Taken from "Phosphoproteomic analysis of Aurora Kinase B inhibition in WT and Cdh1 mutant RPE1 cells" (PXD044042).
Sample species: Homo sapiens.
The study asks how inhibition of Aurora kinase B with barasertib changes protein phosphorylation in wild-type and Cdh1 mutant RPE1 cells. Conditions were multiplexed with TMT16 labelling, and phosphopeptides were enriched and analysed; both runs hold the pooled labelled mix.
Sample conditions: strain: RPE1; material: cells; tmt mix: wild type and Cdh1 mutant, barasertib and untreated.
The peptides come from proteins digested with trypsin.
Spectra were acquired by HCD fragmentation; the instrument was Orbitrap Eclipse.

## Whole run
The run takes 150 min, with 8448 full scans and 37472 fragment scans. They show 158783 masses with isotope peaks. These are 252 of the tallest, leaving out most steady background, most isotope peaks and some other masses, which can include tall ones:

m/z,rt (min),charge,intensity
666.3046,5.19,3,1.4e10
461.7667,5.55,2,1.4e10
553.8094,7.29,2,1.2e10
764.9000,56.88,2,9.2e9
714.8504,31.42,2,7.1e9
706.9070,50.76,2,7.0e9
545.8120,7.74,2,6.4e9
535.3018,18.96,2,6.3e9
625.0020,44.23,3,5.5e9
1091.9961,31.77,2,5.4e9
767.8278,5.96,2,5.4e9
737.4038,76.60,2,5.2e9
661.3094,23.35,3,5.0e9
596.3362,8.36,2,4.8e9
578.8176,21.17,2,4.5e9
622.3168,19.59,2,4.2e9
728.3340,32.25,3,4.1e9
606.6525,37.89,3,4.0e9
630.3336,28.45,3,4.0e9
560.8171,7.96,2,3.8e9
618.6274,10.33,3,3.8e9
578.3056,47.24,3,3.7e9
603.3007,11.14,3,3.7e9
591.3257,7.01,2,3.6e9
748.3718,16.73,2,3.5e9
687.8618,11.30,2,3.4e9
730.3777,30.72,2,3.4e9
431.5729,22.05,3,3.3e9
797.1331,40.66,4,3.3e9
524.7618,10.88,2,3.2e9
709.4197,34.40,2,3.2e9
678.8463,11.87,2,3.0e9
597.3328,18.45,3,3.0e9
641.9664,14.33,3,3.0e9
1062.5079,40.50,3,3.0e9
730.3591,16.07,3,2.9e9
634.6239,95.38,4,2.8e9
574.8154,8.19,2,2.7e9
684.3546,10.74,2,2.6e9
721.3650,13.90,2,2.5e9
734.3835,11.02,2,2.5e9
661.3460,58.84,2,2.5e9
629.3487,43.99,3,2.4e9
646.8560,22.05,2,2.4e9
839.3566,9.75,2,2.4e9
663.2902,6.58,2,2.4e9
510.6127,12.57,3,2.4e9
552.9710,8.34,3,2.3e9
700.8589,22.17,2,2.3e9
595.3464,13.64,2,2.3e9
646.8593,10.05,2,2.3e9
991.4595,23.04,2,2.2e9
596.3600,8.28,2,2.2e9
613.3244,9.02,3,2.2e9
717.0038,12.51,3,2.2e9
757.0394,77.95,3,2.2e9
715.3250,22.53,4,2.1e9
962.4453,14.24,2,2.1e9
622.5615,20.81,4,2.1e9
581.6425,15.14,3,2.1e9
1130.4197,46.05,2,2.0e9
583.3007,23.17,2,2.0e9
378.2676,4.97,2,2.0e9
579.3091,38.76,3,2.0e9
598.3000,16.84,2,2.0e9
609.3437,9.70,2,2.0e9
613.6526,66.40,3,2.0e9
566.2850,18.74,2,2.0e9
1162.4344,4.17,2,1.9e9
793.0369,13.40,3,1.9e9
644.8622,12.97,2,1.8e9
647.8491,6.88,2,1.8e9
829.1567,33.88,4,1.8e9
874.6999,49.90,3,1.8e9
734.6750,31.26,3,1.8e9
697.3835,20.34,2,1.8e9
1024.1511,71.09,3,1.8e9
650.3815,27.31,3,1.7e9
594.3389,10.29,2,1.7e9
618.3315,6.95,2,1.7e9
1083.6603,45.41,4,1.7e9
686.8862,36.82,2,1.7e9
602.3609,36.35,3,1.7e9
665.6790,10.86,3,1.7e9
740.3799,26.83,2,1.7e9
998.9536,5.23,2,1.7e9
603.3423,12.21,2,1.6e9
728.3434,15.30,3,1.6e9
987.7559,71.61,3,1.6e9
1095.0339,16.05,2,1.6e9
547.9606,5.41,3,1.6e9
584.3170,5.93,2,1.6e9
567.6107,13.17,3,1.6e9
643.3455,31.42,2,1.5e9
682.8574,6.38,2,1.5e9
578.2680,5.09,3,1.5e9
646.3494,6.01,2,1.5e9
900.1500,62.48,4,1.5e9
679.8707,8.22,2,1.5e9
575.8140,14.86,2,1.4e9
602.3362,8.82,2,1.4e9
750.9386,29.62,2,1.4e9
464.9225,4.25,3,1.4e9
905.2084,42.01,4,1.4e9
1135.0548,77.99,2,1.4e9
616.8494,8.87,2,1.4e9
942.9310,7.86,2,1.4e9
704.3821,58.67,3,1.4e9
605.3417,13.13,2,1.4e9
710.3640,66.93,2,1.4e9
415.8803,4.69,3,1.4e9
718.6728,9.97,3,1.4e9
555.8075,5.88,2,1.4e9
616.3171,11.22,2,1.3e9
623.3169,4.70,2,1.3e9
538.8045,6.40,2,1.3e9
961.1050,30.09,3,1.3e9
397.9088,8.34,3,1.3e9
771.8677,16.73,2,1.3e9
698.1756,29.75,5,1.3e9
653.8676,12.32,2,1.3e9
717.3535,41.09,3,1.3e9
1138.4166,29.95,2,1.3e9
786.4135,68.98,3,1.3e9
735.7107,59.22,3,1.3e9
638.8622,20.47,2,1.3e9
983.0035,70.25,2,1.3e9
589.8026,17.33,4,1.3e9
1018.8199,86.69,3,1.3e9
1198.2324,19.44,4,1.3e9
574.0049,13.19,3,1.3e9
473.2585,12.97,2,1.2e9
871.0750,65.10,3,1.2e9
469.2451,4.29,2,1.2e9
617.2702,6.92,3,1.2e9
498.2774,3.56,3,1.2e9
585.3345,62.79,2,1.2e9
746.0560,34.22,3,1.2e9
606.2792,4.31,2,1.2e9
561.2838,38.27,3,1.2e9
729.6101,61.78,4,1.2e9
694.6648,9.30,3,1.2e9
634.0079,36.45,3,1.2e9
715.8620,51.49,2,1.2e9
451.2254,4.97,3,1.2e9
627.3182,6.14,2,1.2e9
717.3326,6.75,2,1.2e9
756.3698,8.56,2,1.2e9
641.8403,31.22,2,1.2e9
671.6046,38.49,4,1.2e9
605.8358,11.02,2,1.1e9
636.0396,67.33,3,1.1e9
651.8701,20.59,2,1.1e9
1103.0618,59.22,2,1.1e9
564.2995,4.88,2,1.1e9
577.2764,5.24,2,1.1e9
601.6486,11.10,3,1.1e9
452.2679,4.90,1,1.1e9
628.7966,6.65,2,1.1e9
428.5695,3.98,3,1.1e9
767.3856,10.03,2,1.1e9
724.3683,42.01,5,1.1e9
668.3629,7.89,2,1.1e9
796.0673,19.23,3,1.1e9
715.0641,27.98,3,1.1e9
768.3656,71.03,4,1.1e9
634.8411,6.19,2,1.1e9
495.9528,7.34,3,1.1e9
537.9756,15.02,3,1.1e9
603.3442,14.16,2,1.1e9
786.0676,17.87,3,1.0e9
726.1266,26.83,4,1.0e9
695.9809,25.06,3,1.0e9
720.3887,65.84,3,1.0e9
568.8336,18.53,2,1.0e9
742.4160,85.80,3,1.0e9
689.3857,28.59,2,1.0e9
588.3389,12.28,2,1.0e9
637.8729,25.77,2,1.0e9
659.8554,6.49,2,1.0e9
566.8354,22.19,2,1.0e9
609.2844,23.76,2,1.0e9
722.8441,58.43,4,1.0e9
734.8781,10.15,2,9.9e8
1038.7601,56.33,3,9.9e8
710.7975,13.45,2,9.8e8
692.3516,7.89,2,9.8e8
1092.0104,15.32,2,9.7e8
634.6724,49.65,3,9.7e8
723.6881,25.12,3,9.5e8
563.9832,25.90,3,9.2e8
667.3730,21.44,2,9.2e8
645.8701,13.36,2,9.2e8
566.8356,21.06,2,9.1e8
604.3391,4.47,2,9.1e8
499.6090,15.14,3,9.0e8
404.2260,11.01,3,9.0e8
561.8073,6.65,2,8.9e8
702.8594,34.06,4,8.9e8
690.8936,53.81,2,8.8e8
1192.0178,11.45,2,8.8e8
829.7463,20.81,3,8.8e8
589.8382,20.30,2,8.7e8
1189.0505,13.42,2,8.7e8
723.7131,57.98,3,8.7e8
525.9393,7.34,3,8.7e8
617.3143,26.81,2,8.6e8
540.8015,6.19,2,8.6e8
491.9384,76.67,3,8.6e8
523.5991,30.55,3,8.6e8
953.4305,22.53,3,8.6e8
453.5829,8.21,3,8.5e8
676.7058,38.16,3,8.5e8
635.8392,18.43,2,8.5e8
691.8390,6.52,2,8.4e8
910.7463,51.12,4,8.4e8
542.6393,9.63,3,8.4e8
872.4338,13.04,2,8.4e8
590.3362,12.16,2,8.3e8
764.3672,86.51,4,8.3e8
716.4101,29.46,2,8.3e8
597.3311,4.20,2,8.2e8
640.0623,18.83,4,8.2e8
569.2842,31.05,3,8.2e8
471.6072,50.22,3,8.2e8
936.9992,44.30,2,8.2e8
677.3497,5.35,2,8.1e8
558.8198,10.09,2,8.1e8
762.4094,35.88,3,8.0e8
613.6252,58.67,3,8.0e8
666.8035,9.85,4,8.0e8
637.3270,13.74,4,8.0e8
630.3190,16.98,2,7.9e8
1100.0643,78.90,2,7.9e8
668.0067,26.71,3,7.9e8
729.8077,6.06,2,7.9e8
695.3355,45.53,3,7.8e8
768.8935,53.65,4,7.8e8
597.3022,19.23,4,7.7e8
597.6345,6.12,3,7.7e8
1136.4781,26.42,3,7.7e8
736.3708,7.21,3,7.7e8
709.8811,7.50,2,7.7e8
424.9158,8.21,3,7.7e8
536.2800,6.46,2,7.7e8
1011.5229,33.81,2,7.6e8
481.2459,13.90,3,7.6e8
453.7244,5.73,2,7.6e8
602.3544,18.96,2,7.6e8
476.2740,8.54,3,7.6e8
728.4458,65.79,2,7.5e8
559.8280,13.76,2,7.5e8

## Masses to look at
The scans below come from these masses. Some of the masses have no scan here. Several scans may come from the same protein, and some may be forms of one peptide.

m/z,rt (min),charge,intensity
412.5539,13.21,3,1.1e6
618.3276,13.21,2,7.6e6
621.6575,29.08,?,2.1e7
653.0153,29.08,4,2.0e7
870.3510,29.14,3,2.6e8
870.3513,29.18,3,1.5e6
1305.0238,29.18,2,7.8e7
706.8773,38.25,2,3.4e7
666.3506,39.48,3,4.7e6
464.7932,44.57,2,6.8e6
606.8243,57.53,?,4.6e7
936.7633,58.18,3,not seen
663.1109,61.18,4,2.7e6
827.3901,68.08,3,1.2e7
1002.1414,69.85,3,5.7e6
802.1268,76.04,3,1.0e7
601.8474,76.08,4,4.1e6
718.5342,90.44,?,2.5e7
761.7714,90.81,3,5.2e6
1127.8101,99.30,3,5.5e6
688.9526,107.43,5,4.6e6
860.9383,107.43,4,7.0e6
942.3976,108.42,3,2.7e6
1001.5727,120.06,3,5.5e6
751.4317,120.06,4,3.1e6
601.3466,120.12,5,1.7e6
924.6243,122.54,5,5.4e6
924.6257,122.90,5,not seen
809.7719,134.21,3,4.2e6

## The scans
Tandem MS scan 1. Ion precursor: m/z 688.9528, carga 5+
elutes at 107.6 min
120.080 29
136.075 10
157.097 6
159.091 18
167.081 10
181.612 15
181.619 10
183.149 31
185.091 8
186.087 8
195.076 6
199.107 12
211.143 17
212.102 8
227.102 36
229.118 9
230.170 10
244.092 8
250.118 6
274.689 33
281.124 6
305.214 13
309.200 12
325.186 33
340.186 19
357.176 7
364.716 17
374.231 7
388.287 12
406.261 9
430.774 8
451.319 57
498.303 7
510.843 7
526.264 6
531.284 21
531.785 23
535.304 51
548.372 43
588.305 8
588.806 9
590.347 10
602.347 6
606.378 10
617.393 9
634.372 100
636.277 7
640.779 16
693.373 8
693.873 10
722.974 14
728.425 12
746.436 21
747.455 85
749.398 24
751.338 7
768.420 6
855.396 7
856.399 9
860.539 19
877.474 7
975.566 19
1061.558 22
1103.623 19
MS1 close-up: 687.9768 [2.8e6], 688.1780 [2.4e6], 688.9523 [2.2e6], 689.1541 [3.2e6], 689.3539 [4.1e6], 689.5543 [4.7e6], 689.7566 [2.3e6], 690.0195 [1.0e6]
Leading candidate: [TMTpro]-TEVLLDQPEIWGSGQPINPSMES[Phospho]PK[TMTpro]
Est. probability: 0.99
Labelled peaks:
mz,ion
157.097,internal-PS-CO
159.091,immonium W
167.081,internal-PS-H2O
183.149,internal-PI-CO
185.091,internal-PS
186.087,internal-GQ
199.107,internal-PE-CO
211.143,internal-PI
212.102,internal-NP
227.102,internal-PE
229.118,internal-EV
244.092,internal-DQ
274.689,y2(2+)
305.214,tag ion
309.200,y3-H3PO4(2+)
325.186,internal-PIN
340.186,internal-PEI
357.176,internal-LDQ
406.261,b1
451.319,y1
526.264,internal-PEIW
531.284,y7-H3PO4(2+)
531.785,y7-H3PO4(2+) 13C
535.304,b2
548.372,y2
588.305,y8-H3PO4(2+)
588.806,y8-H3PO4(2+) 13C
606.378,a3
617.393,y3-H3PO4
634.372,b3
693.373,y10-H3PO4(2+)
693.873,y10-H3PO4(2+) 13C
746.436,y4-H3PO4
747.455,b4
860.539,b5
877.474,y5-H3PO4
975.566,b6
1061.558,y7-H3PO4
1103.623,b7

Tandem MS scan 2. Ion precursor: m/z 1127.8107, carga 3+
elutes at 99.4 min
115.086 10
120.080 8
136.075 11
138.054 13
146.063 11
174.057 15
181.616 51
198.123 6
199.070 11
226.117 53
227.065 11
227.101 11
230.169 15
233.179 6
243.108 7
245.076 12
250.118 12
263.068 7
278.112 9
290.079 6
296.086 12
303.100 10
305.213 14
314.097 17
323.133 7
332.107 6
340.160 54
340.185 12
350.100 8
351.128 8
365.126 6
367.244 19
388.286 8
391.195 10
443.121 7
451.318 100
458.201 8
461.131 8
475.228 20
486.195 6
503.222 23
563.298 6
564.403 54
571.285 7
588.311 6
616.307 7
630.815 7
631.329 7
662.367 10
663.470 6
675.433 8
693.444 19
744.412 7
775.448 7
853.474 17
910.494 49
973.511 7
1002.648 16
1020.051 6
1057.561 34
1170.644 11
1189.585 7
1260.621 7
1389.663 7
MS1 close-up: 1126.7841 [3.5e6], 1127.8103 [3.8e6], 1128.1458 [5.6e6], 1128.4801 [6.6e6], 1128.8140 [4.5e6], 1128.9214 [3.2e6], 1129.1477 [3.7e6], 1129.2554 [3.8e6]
Leading candidate: [Acetyl]-MAYS[Phospho]DTTMMS[Phospho]DDIDWLRSHRGVC[Carbamidomethyl]K[TMTpro]
Est. probability: 0.10
Runners-up: [Acetyl]-MAYS[Phospho]DTT[Phospho]MMSDDIDWLRSHRGVC[Carbamidomethyl]K[TMTpro] (0.10); [Acetyl]-MAYS[Phospho]DT[Phospho]TMMSDDIDWLRSHRGVC[Carbamidomethyl]K[TMTpro] (0.10); [Acetyl]-MAY[Phospho]S[Phospho]DTTMMSDDIDWLRSHRGVC[Carbamidomethyl]K[TMTpro] (0.10); something else (0.60)
The peaks do not settle the modification site.
Labelled peaks for the leading candidate:
mz,ion
136.075,immonium Y
146.063,a1
174.057,b1
305.213,tag ion
451.318,y1
973.511,y13(2+)

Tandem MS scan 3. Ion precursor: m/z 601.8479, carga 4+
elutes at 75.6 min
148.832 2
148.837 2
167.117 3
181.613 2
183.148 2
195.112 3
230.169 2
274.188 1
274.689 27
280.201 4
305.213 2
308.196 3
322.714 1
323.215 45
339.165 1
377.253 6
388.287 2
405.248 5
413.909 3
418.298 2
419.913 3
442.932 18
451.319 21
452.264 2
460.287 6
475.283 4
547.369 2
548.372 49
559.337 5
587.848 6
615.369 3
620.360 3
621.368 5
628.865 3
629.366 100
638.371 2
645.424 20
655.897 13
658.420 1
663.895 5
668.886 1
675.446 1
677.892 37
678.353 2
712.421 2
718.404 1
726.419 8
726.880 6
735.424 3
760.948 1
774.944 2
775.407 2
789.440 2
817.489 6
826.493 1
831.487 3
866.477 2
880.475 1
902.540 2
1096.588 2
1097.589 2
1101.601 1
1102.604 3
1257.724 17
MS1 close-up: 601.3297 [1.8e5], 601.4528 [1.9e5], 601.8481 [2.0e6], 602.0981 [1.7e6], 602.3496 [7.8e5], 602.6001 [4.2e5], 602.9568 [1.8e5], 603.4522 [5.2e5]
Leading candidate: [TMTpro]-LTRPFPTGT[Phospho]PPPLPPK[TMTpro]
Est. probability: 0.99
Labelled peaks:
mz,ion
167.117,internal-PP-CO
195.112,internal-PP
274.689,y2(2+)
305.213,tag ion
308.196,internal-PPL
323.215,y3(2+)
405.248,internal-PPPL
418.298,b1
451.319,y1
460.287,b5(2+)
548.372,y2
559.337,b7(2+)
587.848,b8(2+)
629.366,b9-H3PO4(2+)
645.424,y3
658.420,b3-NH3
675.446,b3
677.892,b10-H3PO4(2+)
678.353,b9(2+)
726.419,b11-H3PO4(2+)
726.880,b10(2+)
774.944,b12-H3PO4(2+)
775.407,b11(2+)
831.487,b13-H3PO4(2+)
880.475,b13(2+)
902.540,b5-NH3
1257.724,b9-H3PO4

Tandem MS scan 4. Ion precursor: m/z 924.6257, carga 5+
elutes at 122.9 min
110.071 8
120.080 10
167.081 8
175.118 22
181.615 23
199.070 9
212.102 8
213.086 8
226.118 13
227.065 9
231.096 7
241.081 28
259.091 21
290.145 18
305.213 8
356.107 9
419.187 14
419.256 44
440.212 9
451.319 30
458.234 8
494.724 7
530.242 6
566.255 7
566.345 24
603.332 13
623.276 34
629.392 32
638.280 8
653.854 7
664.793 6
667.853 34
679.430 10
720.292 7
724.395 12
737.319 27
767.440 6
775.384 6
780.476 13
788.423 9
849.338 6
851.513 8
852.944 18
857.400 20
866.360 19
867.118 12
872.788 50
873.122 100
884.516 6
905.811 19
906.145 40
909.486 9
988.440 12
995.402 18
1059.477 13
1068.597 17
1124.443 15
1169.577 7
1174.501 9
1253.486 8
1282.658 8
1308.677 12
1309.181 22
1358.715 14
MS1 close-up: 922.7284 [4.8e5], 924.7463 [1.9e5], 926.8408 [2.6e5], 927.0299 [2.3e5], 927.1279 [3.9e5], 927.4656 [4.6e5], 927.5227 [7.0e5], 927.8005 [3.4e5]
Leading candidate: [TMTpro]-NPLPNIDHELQELLIDRGEDVPS[Phospho]EEEEEEENGFEDR
Est. probability: 0.99
Labelled peaks:
mz,ion
110.071,immonium H
120.080,immonium F
175.118,y1
212.102,internal-PN
231.096,internal-EE-CO
241.081,internal-EE-H2O
259.091,internal-EE
290.145,y2
305.213,tag ion
419.187,y3
419.256,b1
440.212,internal-PNID
566.255,y4
603.332,b8(2+)
623.276,y5
629.392,b3
667.853,b9(2+)
720.292,y6-NH3
724.395,b10(2+)
737.319,y6
788.423,b11(2+)
849.338,y7-NH3
852.944,b12(2+)
866.360,y7
872.788,b20(3+)
873.122,b20(3+) 13C
905.811,b21(3+)
906.145,b21(3+) 13C
909.486,b13(2+)
995.402,y8
1068.597,b7
1124.443,y9
1253.486,y10
1308.677,b20(2+)
1309.181,b20(2+) 13C

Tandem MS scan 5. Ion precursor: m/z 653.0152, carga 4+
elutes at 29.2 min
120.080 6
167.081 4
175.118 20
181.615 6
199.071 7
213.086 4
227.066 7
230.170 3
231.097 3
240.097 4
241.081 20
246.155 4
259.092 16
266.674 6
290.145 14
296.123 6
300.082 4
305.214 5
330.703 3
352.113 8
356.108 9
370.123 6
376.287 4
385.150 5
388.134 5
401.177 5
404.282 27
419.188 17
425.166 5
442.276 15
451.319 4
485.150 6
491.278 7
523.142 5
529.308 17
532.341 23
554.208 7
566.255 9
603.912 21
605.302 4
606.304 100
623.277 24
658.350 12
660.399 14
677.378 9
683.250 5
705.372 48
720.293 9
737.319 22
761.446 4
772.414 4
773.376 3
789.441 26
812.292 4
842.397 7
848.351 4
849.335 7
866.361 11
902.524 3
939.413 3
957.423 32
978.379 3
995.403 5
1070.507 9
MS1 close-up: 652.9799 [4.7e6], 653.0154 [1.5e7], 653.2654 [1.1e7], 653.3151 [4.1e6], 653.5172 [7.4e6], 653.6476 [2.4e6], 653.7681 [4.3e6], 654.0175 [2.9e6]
Compared with scan 4, the neutral mass is about 2010.06 Da lighter. The peaks in common include that scan's y1, y2, y3, y4, y5, y6, y7 and y8.
Leading candidate: [TMTpro]-GEDVPS[Phospho]EEEEEEENGFEDR
Est. probability: 0.99
Labelled peaks:
mz,ion
120.080,immonium F
175.118,y1
231.097,internal-EE-CO
241.081,internal-EE-H2O
259.092,internal-EE
290.145,y2
305.214,tag ion
370.123,internal-EEE-H2O
388.134,internal-EEE
401.177,y3-H2O
419.188,y3
491.278,b2
523.142,internal-PS[Phospho]EE
554.208,y9-NH3(2+)
566.255,y4
606.304,b3
623.277,y5
677.378,a4
683.250,y11-NH3(2+)
705.372,b4
720.293,y6-NH3
737.319,y6
812.292,y13-NH3(2+)
848.351,y7-H2O
849.335,y7-NH3
866.361,y7
978.379,y8-NH3
995.403,y8

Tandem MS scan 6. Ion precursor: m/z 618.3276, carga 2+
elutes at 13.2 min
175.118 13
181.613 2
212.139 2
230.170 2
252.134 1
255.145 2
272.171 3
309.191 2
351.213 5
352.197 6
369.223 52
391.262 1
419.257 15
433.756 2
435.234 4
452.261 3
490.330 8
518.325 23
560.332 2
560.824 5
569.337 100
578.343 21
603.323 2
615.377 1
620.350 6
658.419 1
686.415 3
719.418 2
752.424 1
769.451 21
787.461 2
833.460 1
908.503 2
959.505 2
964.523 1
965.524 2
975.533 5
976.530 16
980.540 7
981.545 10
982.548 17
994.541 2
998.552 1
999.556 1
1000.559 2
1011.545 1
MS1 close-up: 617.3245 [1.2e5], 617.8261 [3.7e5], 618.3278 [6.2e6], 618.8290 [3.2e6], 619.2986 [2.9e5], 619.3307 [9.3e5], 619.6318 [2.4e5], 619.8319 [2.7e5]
Leading candidate: [TMTpro]-NVPAT[Phospho]PPR
Est. probability: 0.99
Labelled peaks:
mz,ion
175.118,y1
255.145,y2-NH3
272.171,y2
351.213,y3-H2O
352.197,y3-NH3
369.223,y3
391.262,a1
419.257,b1
452.261,y4-H3PO4
490.330,a2
518.325,b2
569.337,parent-H3PO4(2+)
615.377,b3
620.350,y6-H3PO4
658.419,a4
686.415,b4
719.418,y7-H3PO4
769.451,b5-H3PO4

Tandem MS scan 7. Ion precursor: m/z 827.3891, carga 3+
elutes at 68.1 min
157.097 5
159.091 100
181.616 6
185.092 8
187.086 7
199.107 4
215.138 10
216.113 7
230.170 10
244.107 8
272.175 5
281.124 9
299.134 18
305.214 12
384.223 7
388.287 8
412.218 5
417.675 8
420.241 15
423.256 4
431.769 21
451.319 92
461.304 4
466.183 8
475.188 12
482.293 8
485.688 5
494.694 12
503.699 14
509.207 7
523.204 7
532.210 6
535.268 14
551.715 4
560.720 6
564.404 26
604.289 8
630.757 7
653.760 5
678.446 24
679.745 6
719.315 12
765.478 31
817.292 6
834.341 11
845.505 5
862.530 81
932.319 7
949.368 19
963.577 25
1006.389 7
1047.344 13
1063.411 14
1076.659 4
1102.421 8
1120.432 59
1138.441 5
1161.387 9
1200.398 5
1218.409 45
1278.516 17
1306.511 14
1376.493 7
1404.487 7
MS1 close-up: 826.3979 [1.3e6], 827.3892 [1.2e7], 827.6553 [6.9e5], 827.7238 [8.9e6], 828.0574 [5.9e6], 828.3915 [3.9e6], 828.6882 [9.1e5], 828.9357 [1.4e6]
Leading candidate: [TMTpro]-DDS[Phospho]DDDGGGWITPSNIK[TMTpro]
Est. probability: 0.99
Labelled peaks:
mz,ion
157.097,internal-PS-CO
159.091,immonium W
185.092,internal-PS
199.107,internal-TP
215.138,internal-IT
216.113,internal-GW-CO
244.107,internal-GW
281.124,internal-PSN-H2O
299.134,internal-PSN
305.214,tag ion
412.218,internal-PSNI
420.241,b1
423.256,y5-NH3(2+)
431.769,y5(2+)
451.319,y1
482.293,y6(2+)
535.268,b2
564.404,y2
604.289,b3-H3PO4
678.446,y3
719.315,b4-H3PO4
765.478,y4
817.292,b4
834.341,b5-H3PO4
845.505,y5-NH3
862.530,y5
932.319,b5
949.368,b6-H3PO4
963.577,y6
1006.389,b7-H3PO4
1047.344,b6
1063.411,b8-H3PO4
1076.659,y7
1120.432,b9-H3PO4
1161.387,b8
1200.398,b9-H2O
1218.409,b9
1306.511,b10-H3PO4
1376.493,a10
1404.487,b10

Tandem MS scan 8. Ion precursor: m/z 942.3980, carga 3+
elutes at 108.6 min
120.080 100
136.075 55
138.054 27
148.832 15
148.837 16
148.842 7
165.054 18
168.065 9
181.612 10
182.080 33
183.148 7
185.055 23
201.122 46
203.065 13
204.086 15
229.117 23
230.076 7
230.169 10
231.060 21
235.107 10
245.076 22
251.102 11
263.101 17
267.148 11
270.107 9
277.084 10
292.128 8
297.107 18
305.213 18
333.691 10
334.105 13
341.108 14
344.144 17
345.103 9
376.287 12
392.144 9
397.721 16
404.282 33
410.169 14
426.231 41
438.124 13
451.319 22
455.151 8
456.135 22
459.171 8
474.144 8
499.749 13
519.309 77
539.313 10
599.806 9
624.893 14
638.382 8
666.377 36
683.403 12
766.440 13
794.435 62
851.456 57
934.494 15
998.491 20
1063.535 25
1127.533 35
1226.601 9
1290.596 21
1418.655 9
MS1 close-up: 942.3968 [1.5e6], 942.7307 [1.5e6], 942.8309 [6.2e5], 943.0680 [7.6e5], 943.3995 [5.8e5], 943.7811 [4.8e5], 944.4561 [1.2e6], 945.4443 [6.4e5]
Leading candidate: [TMTpro]-VDFQGM[Oxidation]EYQGGDDEFFDLDDY
Est. probability: 0.99
Labelled peaks:
mz,ion
120.080,immonium F
136.075,immonium Y
182.080,y1
201.122,internal-DL-CO
203.065,internal-DD-CO
229.117,internal-DL
230.076,internal-GGD
231.060,internal-DD
235.107,internal-DF-CO
245.076,internal-DE
263.101,internal-DF
277.084,internal-M[Oxidation]E
292.128,internal-YQ
297.107,y2
305.213,tag ion
334.105,internal-GM[Oxidation]E
344.144,internal-DLD
345.103,internal-GGDD
376.287,a1
392.144,internal-DEF
404.282,b1
410.169,internal-FFD
459.171,internal-DLDD
519.309,b2
638.382,a3
666.377,b3
766.440,a4
794.435,b4
851.456,b5
934.494,b6-CH4SO
998.491,b6
1063.535,b7-CH4SO
1127.533,b7
1226.601,b8-CH4SO
1290.596,b8
1418.655,b9

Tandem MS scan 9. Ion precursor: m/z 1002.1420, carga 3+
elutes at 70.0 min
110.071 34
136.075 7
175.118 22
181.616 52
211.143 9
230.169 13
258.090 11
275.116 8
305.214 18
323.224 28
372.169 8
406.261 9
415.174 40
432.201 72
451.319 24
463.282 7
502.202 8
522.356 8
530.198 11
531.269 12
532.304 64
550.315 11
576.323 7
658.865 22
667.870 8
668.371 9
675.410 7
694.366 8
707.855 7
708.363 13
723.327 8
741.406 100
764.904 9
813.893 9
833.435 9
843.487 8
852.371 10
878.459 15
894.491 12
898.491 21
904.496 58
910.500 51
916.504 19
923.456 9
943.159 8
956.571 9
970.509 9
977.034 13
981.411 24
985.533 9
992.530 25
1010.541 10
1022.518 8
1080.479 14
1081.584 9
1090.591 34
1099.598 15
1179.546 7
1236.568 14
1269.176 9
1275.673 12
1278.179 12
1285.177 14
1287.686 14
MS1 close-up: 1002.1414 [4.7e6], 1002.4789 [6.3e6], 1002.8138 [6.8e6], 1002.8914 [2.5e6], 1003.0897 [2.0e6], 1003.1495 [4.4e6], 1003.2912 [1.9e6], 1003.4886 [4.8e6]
Leading candidate: [TMTpro]-TGS[Phospho]PLTIGPGASS[Phospho]PARPAT[Phospho]PLVPC[Carbamidomethyl]R
Est. probability: 0.65
Runners-up: [TMTpro]-TGS[Phospho]PLTIGPGAS[Phospho]SPARPAT[Phospho]PLVPC[Carbamidomethyl]R (0.10); [TMTpro]-TGSPLT[Phospho]IGPGASS[Phospho]PARPAT[Phospho]PLVPC[Carbamidomethyl]R (0.10); something else (0.15)
The peaks do not settle the modification site.
Labelled peaks for the leading candidate:
mz,ion
175.118,y1
305.214,tag ion
406.261,b1
415.174,y3-NH3
432.201,y3
463.282,b2
531.269,y4
532.304,b3-H3PO4
658.865,y12-H3PO4(2+)
707.855,y12(2+)
741.406,y6
843.487,b6-H3PO4
923.456,b6-H2O
956.571,b7-H3PO4
992.530,y9-H3PO4
1179.546,y22-NH3(2+)

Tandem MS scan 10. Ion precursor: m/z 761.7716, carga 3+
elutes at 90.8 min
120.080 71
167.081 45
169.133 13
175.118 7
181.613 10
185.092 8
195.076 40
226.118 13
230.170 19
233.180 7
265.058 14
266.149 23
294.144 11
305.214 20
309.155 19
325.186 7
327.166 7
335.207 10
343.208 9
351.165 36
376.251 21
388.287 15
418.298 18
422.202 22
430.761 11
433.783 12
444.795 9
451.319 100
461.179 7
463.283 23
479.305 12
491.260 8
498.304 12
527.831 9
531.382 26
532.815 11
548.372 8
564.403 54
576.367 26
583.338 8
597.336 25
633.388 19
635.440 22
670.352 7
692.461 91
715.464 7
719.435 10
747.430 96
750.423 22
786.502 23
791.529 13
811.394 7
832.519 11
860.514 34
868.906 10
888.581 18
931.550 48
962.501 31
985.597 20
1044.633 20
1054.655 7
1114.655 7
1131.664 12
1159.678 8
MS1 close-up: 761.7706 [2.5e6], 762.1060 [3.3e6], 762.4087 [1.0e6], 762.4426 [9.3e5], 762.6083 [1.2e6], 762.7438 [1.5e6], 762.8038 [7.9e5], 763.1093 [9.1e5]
Leading candidate: [TMTpro]-ASIGNIALSPS[Phospho]PVGAIK[TMTpro]
Est. probability: 0.99
Labelled peaks:
mz,ion
167.081,internal-SP-H2O
185.092,internal-SP
265.058,internal-PS[Phospho]
305.214,tag ion
325.186,internal-PVGA
376.251,b1
444.795,y6(2+)
451.319,y1
461.179,internal-PS[Phospho]PV
463.283,b2
479.305,y7-H3PO4(2+)
527.831,y8-H3PO4(2+)
548.372,a3
564.403,y2
576.367,b3
633.388,b4
635.440,y3
692.461,y4
719.435,a5
747.430,b5
791.529,y5
832.519,a6
860.514,b6
888.581,y6
931.550,b7
1044.633,b8
1054.655,y8-H3PO4
1131.664,b9

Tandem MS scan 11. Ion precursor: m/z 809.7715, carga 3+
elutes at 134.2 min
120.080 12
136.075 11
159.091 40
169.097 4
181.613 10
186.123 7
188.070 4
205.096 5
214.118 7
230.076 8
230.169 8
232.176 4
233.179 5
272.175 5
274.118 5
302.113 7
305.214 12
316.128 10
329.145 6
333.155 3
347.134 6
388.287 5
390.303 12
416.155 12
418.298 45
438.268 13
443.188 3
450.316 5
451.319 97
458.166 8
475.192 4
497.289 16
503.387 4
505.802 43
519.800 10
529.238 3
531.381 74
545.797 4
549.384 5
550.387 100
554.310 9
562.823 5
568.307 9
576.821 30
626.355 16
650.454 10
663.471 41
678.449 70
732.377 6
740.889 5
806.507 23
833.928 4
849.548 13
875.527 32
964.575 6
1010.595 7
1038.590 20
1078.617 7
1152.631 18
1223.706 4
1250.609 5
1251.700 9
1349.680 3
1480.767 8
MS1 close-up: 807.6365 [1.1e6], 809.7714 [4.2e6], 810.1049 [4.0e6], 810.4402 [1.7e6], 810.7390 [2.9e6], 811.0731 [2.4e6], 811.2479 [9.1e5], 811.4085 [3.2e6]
Leading candidate: [TMTpro]-LLFQS[Phospho]YNVNDWLVK[TMTpro]
Est. probability: 0.99
Labelled peaks:
mz,ion
120.080,immonium F
136.075,immonium Y
159.091,immonium W
186.123,internal-NV-CO
214.118,internal-NV
230.076,internal-ND
274.118,internal-DW-CO
302.113,internal-DW
305.214,tag ion
329.145,internal-VND
390.303,a1
416.155,internal-NDW
418.298,b1
443.188,internal-NVND
451.319,y1
503.387,a2
529.238,internal-NDWL
531.381,b2
550.387,y2
650.454,a3
663.471,y3
678.449,b3
806.507,b4
849.548,y4
875.527,b5-H3PO4
964.575,y5
1038.590,b6-H3PO4
1078.617,y6
1152.631,b7-H3PO4
1250.609,b7
1251.700,b8-H3PO4
1349.680,b8
1480.767,b10-H3PO4

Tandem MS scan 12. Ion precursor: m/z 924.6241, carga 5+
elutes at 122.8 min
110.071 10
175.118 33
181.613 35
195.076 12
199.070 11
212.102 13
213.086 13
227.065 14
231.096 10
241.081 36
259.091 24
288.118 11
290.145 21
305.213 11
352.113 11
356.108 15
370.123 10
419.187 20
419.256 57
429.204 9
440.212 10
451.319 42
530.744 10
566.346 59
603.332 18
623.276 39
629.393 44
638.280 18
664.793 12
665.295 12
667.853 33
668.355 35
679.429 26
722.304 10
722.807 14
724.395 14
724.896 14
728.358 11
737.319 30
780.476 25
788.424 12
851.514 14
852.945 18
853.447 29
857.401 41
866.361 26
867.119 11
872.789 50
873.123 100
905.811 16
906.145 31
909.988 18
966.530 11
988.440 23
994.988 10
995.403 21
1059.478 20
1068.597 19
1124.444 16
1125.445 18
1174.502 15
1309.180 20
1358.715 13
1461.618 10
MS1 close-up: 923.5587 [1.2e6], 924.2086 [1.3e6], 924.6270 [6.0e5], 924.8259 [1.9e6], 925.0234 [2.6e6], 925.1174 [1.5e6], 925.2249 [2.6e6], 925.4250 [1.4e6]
Same precursor as scan 4 and at about the same time. The peaks in common include scan 4's y1, y2, y3, y5, y6, y7, y8 and y9.
Leading candidate: [TMTpro]-NPLPNIDHELQELLIDRGEDVPS[Phospho]EEEEEEENGFEDR
Est. probability: 0.99
Labelled peaks:
mz,ion
110.071,immonium H
175.118,y1
290.145,y2
305.213,tag ion
419.187,y3
419.256,b1
440.212,internal-PNID
603.332,b8(2+)
623.276,y5
629.393,b3
667.853,b9(2+)
668.355,b9(2+) 13C
724.395,b10(2+)
724.896,b10(2+) 13C
737.319,y6
788.424,b11(2+)
852.945,b12(2+)
853.447,b12(2+) 13C
866.361,y7
872.789,b20(3+)
873.123,b20(3+) 13C
905.811,b21(3+)
906.145,b21(3+) 13C
995.403,y8
1068.597,b7
1124.444,y9
1125.445,y9 13C

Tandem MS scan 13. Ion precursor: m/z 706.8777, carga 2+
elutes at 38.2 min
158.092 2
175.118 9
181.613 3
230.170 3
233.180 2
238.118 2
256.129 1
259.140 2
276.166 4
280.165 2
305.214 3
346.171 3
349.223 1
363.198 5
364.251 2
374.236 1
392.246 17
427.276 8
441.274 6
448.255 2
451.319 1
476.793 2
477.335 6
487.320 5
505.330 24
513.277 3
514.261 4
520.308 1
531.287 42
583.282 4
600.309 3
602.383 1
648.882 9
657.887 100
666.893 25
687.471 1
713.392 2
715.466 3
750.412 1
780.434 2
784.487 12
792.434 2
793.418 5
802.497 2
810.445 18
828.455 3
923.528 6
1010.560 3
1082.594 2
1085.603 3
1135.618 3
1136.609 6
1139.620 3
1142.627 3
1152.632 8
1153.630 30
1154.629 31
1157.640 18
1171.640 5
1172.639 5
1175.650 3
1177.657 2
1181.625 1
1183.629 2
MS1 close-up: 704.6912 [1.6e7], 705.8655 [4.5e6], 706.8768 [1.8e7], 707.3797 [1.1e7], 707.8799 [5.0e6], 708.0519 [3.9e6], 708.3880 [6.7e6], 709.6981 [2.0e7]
Leading candidate: [TMTpro]-SLPLS[Phospho]PASTR
Est. probability: 0.99
Labelled peaks:
mz,ion
158.092,y1-NH3
175.118,y1
238.118,internal-PAS-H2O
256.129,internal-PAS
259.140,y2-NH3
276.166,y2
305.214,tag ion
346.171,y3-NH3
363.198,y3
364.251,a1
392.246,b1
477.335,a2
487.320,b2-H2O
505.330,b2
513.277,y5-H2O
514.261,y5-NH3
531.287,y5
600.309,y6-H3PO4
602.383,b3
657.887,parent-H3PO4(2+)
687.471,a4
713.392,y7-H3PO4
715.466,b4
784.487,b5-H3PO4
810.445,y8-H3PO4
923.528,y9-H3PO4

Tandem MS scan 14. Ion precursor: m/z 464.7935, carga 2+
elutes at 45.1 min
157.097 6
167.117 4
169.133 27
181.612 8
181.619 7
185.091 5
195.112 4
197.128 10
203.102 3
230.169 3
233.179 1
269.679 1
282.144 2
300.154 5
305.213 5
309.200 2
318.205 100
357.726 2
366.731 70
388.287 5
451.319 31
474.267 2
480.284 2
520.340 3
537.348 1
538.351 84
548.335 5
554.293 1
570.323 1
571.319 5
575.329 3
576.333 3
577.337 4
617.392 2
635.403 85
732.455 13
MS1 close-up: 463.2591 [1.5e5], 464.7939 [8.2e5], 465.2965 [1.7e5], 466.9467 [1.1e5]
Leading candidate: no reliable match

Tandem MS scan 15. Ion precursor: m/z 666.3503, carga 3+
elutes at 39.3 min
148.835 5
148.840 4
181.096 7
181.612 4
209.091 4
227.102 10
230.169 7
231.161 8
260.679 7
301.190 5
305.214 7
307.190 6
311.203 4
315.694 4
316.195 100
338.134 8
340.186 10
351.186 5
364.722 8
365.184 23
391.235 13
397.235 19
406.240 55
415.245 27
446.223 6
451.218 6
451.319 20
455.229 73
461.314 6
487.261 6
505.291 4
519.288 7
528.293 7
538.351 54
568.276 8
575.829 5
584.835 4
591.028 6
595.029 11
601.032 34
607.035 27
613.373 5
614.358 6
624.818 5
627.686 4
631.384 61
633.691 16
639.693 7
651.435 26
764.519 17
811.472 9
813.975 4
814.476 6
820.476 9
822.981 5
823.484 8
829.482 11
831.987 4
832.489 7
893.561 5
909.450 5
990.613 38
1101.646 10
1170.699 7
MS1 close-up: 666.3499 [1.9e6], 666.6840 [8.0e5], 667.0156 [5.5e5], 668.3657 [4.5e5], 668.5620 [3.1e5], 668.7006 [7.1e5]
Leading candidate: [TMTpro]-RST[Phospho]PT[Phospho]PELISK[TMTpro]
Est. probability: 0.90
Runners-up: [TMTpro]-RS[Phospho]TPT[Phospho]PELISK[TMTpro] (0.10)
The peaks do not settle the modification site.
Labelled peaks for the leading candidate:
mz,ion
209.091,internal-PE-H2O
227.102,internal-PE
231.161,b1(2+)
305.214,tag ion
316.195,b3-H3PO4(2+)
340.186,internal-PEL
364.722,b4-H3PO4(2+)
365.184,b3(2+)
451.319,y1
455.229,b5-H3PO4(2+)
461.314,b1
538.351,y2
568.276,b7-H3PO4(2+)
624.818,b8-H3PO4(2+)
631.384,b3-H3PO4
633.691,parent-H3PO4(3+)
651.435,y3
764.519,y4
893.561,y5
909.450,b5-H3PO4
990.613,y6
1170.699,y8-H3PO4

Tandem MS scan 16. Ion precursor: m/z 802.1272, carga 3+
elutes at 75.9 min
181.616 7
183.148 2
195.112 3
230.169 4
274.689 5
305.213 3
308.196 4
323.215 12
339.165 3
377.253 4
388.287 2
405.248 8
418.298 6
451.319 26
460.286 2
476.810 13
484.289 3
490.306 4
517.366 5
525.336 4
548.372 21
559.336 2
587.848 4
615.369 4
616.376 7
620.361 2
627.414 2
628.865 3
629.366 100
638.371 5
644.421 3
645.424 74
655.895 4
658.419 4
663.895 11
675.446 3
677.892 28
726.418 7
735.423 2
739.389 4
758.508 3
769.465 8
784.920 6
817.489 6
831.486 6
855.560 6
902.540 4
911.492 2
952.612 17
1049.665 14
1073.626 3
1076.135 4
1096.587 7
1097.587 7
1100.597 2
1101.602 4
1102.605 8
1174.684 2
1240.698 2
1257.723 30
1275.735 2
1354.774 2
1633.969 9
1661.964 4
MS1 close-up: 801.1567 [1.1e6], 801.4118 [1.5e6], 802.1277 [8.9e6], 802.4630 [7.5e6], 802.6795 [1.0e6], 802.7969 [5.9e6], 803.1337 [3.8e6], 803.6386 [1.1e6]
Same neutral mass as scan 3, at another charge and at about the same time. The peaks in common include scan 3's b5(2+), b7(2+), b8(2+), y1, y2, y2(2+), y3 and y3(2+).
Leading candidate: [TMTpro]-LTRPFPTGT[Phospho]PPPLPPK[TMTpro]
Est. probability: 0.99
Labelled peaks:
mz,ion
195.112,internal-PP
274.689,y2(2+)
305.213,tag ion
308.196,internal-PPL
323.215,y3(2+)
405.248,internal-PPPL
418.298,b1
451.319,y1
460.286,b5(2+)
476.810,y6(2+)
525.336,y7(2+)
548.372,y2
559.336,b7(2+)
587.848,b8(2+)
627.414,y3-H2O
629.366,b9-H3PO4(2+)
645.424,y3
658.419,b3-NH3
675.446,b3
677.892,b10-H3PO4(2+)
726.418,b11-H3PO4(2+)
758.508,y4
769.465,parent-H3PO4(3+)
831.486,b13-H3PO4(2+)
855.560,y5
902.540,b5-NH3
952.612,y6
1049.665,y7
1174.684,b8
1257.723,b9-H3PO4
1354.774,b10-H3PO4
1661.964,b13-H3PO4

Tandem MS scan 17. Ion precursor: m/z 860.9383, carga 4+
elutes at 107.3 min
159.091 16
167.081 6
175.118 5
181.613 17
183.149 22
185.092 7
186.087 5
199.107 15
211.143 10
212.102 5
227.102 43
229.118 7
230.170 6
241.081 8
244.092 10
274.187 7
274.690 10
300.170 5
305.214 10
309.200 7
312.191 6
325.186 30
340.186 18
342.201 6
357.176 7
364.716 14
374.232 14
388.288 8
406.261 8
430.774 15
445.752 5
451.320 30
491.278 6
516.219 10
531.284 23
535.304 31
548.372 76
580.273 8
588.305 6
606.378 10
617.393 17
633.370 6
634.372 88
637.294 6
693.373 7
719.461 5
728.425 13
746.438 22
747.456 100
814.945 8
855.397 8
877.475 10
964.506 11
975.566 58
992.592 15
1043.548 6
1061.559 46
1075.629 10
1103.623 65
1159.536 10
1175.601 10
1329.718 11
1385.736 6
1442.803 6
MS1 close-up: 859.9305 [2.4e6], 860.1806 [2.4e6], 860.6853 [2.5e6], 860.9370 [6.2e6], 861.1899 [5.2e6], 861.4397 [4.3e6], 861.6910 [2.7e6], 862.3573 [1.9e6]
The same neutral mass as scan 1, at another charge and at about the same time. Recurring here: that scan's b2, b3, b4, b6, b7, y1, y2 and y2(2+).
Leading candidate: [TMTpro]-TEVLLDQPEIWGSGQPINPSMES[Phospho]PK[TMTpro]
Est. probability: 0.99
Labelled peaks:
mz,ion
159.091,immonium W
167.081,internal-PS-H2O
183.149,internal-PI-CO
185.092,internal-PS
186.087,internal-GQ
199.107,internal-PE-CO
211.143,internal-PI
212.102,internal-NP
227.102,internal-PE
229.118,internal-EV
244.092,internal-DQ
274.690,y2(2+)
300.170,internal-IW
305.214,tag ion
309.200,y3-H3PO4(2+)
325.186,internal-PIN
340.186,internal-PEI
342.201,internal-EVL
357.176,internal-LDQ
406.261,b1
451.320,y1
531.284,y7-H3PO4(2+)
535.304,b2
548.372,y2
580.273,y7(2+)
588.305,y8-H3PO4(2+)
606.378,a3
617.393,y3-H3PO4
634.372,b3
637.294,y8(2+)
693.373,y10-H3PO4(2+)
719.461,a4
746.438,y4-H3PO4
747.456,b4
877.475,y5-H3PO4
964.506,y6-H3PO4
975.566,b6
1061.559,y7-H3PO4
1075.629,a7
1103.623,b7
1159.536,y7
1175.601,y8-H3PO4
1329.718,b9
1385.736,y10-H3PO4
1442.803,b10

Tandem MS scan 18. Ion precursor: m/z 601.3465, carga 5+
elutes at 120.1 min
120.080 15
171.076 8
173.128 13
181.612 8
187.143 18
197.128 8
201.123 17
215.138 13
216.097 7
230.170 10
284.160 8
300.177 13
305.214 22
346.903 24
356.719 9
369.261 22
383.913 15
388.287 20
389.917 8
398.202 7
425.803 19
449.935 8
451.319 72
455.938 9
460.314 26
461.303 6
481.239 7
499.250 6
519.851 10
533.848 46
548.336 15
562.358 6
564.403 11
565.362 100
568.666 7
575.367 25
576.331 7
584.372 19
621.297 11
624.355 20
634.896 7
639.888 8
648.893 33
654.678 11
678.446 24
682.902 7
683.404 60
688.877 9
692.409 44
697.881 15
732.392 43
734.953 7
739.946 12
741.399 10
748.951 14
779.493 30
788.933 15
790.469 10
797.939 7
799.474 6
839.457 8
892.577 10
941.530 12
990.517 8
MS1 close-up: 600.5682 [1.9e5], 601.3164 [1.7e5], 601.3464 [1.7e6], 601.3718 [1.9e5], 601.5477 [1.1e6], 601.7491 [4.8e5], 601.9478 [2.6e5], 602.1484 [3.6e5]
Leading candidate: [TMTpro]-K[TMTpro]LS[Phospho]FTESLTSGASLLTLNK[TMTpro]
Est. probability: 0.98
Labelled peaks:
mz,ion
120.080,immonium F
173.128,internal-SL-CO
187.143,internal-LT-CO
197.128,internal-LT-H2O
201.123,internal-SL
215.138,internal-LT
216.097,internal-SGA
305.214,tag ion
369.261,b1(2+)
425.803,b2(2+)
451.319,y1
460.314,b3-H3PO4(2+)
533.848,b4-H3PO4(2+)
548.336,y2-NH3
565.362,y2
584.372,b5-H3PO4(2+)
624.355,b5-H2O(2+)
648.893,b6-H3PO4(2+)
678.446,y3
688.877,b6-H2O(2+)
692.409,b7-H3PO4(2+)
697.881,b6(2+)
732.392,b7-H2O(2+)
741.399,b7(2+)
748.951,b8-H3PO4(2+)
779.493,y4
788.933,b8-H2O(2+)
797.939,b8(2+)
799.474,b9-H3PO4(2+)
839.457,b9-H2O(2+)
892.577,y5
990.517,b13-H2O(2+)

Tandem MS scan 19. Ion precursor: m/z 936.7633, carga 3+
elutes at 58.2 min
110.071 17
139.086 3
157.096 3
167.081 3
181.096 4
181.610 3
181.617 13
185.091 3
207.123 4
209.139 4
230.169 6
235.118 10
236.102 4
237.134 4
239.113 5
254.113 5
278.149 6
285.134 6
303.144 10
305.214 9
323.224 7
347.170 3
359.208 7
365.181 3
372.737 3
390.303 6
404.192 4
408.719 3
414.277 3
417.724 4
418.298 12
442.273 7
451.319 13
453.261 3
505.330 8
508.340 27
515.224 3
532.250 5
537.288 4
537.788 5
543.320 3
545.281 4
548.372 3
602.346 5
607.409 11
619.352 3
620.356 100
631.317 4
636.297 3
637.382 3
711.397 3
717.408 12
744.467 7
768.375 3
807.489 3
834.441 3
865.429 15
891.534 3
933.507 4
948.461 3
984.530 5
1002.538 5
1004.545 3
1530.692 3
Leading candidate: [TMTpro]-LSDPPTSPSS[Phospho]PSQM[Oxidation]MPHVQTHF
Est. probability: 0.50
Runners-up: [TMTpro]-LSDPPTSPSSPS[Phospho]QM[Oxidation]MPHVQTHF (0.20); [TMTpro]-LSDPPTSPS[Phospho]SPSQM[Oxidation]MPHVQTHF (0.15); [TMTpro]-LSDPPTSPS[Phospho]SPSQMM[Oxidation]PHVQTHF (0.10)
The peaks do not settle the modification site.
Labelled peaks for the leading candidate:
mz,ion
110.071,immonium H
157.096,internal-SP-CO
167.081,internal-SP-H2O
185.091,internal-SP
207.123,internal-PH-CO
209.139,internal-HV-CO
235.118,internal-PH
237.134,internal-HV
239.113,internal-TH
285.134,y2-H2O
303.144,y2
305.214,tag ion
390.303,a1
404.192,y3
418.298,b1
505.330,b2
515.224,y4-NH3
532.250,y4
602.346,b3-H2O
620.356,b3
631.317,y5
717.408,b4
768.375,y6
865.429,y7
984.530,b7-H2O
1002.538,b7

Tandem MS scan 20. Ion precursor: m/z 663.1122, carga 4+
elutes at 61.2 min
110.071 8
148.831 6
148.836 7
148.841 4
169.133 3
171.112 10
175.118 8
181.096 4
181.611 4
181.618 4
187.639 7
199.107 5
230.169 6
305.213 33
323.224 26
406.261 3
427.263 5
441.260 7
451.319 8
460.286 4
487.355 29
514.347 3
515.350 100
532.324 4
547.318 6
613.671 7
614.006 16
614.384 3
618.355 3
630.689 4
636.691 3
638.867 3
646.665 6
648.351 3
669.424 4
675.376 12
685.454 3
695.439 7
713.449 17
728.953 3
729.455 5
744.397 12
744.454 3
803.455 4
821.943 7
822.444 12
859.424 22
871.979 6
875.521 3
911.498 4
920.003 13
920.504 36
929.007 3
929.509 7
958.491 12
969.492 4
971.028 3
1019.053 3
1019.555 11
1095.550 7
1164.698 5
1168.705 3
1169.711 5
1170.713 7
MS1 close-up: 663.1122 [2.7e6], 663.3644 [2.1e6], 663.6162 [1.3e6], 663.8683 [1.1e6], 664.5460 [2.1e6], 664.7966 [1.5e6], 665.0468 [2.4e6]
Leading candidate: no peptide assigned

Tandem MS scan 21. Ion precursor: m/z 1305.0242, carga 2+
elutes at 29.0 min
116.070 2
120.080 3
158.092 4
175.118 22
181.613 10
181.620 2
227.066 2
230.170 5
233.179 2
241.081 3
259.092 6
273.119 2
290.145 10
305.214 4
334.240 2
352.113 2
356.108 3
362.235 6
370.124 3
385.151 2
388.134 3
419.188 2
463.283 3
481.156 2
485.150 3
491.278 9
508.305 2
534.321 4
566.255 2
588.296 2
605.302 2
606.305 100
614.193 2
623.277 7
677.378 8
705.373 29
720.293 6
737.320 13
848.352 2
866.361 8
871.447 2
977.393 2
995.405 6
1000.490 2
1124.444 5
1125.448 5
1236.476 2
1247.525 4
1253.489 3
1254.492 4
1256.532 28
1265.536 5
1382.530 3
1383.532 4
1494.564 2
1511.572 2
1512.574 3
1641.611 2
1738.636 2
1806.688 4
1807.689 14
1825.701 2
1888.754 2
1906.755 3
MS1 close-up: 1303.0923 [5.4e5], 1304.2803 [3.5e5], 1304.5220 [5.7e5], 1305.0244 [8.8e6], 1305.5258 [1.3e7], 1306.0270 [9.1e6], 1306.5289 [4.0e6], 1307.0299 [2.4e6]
Same neutral mass as scan 5, at another charge and at about the same time. Recurring here: that scan's y1, y2, y3, y4, y5, y6, y7 and y8.
Leading candidate: [TMTpro]-GEDVPS[Phospho]EEEEEEENGFEDR
Est. probability: 0.99
Labelled peaks:
mz,ion
120.080,immonium F
158.092,y1-NH3
175.118,y1
241.081,internal-EE-H2O
259.092,internal-EE
273.119,y2-NH3
290.145,y2
305.214,tag ion
334.240,a1
362.235,b1
370.124,internal-EEE-H2O
388.134,internal-EEE
419.188,y3
463.283,a2
491.278,b2
566.255,y4
588.296,b3-H2O
606.305,b3
623.277,y5
677.378,a4
705.373,b4
720.293,y6-NH3
737.320,y6
848.352,y7-H2O
866.361,y7
871.447,b6-H3PO4
977.393,y8-H2O
995.405,y8
1000.490,b7-H3PO4
1124.444,y9
1125.448,y9 13C
1253.489,y10
1254.492,y10 13C
1382.530,y11
1383.532,y11 13C
1511.572,y12
1512.574,y12 13C
1806.688,y15-H3PO4

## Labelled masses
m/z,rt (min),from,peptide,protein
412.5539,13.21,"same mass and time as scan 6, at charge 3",[TMTpro]-NVPAT[Phospho]PPR,SGIP1 (or a close relative)
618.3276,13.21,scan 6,[TMTpro]-NVPAT[Phospho]PPR,SGIP1 (or a close relative)
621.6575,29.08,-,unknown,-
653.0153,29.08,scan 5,[TMTpro]-GEDVPS[Phospho]EEEEEEENGFEDR,NOB1
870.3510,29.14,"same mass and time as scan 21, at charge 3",[TMTpro]-GEDVPS[Phospho]EEEEEEENGFEDR,NOB1
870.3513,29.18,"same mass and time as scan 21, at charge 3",[TMTpro]-GEDVPS[Phospho]EEEEEEENGFEDR,NOB1
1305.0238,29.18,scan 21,[TMTpro]-GEDVPS[Phospho]EEEEEEENGFEDR,NOB1
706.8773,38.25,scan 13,[TMTpro]-SLPLS[Phospho]PASTR,NFKB1
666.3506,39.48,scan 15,[TMTpro]-RST[Phospho]PT[Phospho]PELISK[TMTpro] (site uncertain),SGIP1 (or a close relative)
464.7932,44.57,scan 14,unknown,-
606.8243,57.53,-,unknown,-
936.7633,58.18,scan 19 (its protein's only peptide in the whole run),[TMTpro]-LSDPPTSPSS[Phospho]PSQM[Oxidation]MPHVQTHF (site uncertain),MTM1 (rests on one peptide)
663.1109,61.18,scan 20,unknown,-
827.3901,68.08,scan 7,[TMTpro]-DDS[Phospho]DDDGGGWITPSNIK[TMTpro],NOB1
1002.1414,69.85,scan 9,[TMTpro]-TGS[Phospho]PLTIGPGASS[Phospho]PARPAT[Phospho]PLVPC[Carbamidomethyl]R (site uncertain),SGIP1 (or a close relative)
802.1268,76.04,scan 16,[TMTpro]-LTRPFPTGT[Phospho]PPPLPPK[TMTpro],SGIP1 (or a close relative)
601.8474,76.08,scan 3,[TMTpro]-LTRPFPTGT[Phospho]PPPLPPK[TMTpro],SGIP1 (or a close relative)
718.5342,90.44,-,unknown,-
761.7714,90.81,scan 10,[TMTpro]-ASIGNIALSPS[Phospho]PVGAIK[TMTpro],SGIP1 (or a close relative)
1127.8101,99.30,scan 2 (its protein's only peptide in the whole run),[Acetyl]-MAYS[Phospho]DTTMMS[Phospho]DDIDWLRSHRGVC[Carbamidomethyl]K[TMTpro] (only a guess),"AKAP4, if the peptide is right (rests on one peptide)"
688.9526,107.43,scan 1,[TMTpro]-TEVLLDQPEIWGSGQPINPSMES[Phospho]PK[TMTpro],SGIP1 (or a close relative)
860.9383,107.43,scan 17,[TMTpro]-TEVLLDQPEIWGSGQPINPSMES[Phospho]PK[TMTpro],SGIP1 (or a close relative)
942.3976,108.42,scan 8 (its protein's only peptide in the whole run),[TMTpro]-VDFQGM[Oxidation]EYQGGDDEFFDLDDY,ETF1 (rests on one peptide)
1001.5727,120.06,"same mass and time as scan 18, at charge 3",[TMTpro]-K[TMTpro]LS[Phospho]FTESLTSGASLLTLNK[TMTpro],NFKB1
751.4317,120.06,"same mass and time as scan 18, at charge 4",[TMTpro]-K[TMTpro]LS[Phospho]FTESLTSGASLLTLNK[TMTpro],NFKB1
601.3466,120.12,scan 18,[TMTpro]-K[TMTpro]LS[Phospho]FTESLTSGASLLTLNK[TMTpro],NFKB1
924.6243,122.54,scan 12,[TMTpro]-NPLPNIDHELQELLIDRGEDVPS[Phospho]EEEEEEENGFEDR,NOB1
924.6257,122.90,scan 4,[TMTpro]-NPLPNIDHELQELLIDRGEDVPS[Phospho]EEEEEEENGFEDR,NOB1
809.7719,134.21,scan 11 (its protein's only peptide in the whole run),[TMTpro]-LLFQS[Phospho]YNVNDWLVK[TMTpro],NCOA4 (rests on one peptide)

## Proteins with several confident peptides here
- Scans 1, 3, 6, 9, 10, 15, 16 and 17: 6 peptides of Isoform 4 of SH3-containing GRB2-like protein 3-interacting protein 1 (SGIP1, Q9BQI5-4). These scans cover residues 117-133, 146-156 and 182-255 of its 629 residues. Each could also come from a close relative.
- Scans 4, 5, 7, 12 and 21: 3 peptides of RNA-binding protein NOB1 (NOB1, Q9ULX3). These scans cover residues 162-197 and 199-215 of its 412 residues.
- Scans 13 and 18: 2 peptides of Nuclear factor NF-kappa-B p105 subunit (NFKB1, P19838). These scans cover residues 903-912 and 935-953 of its 968 residues.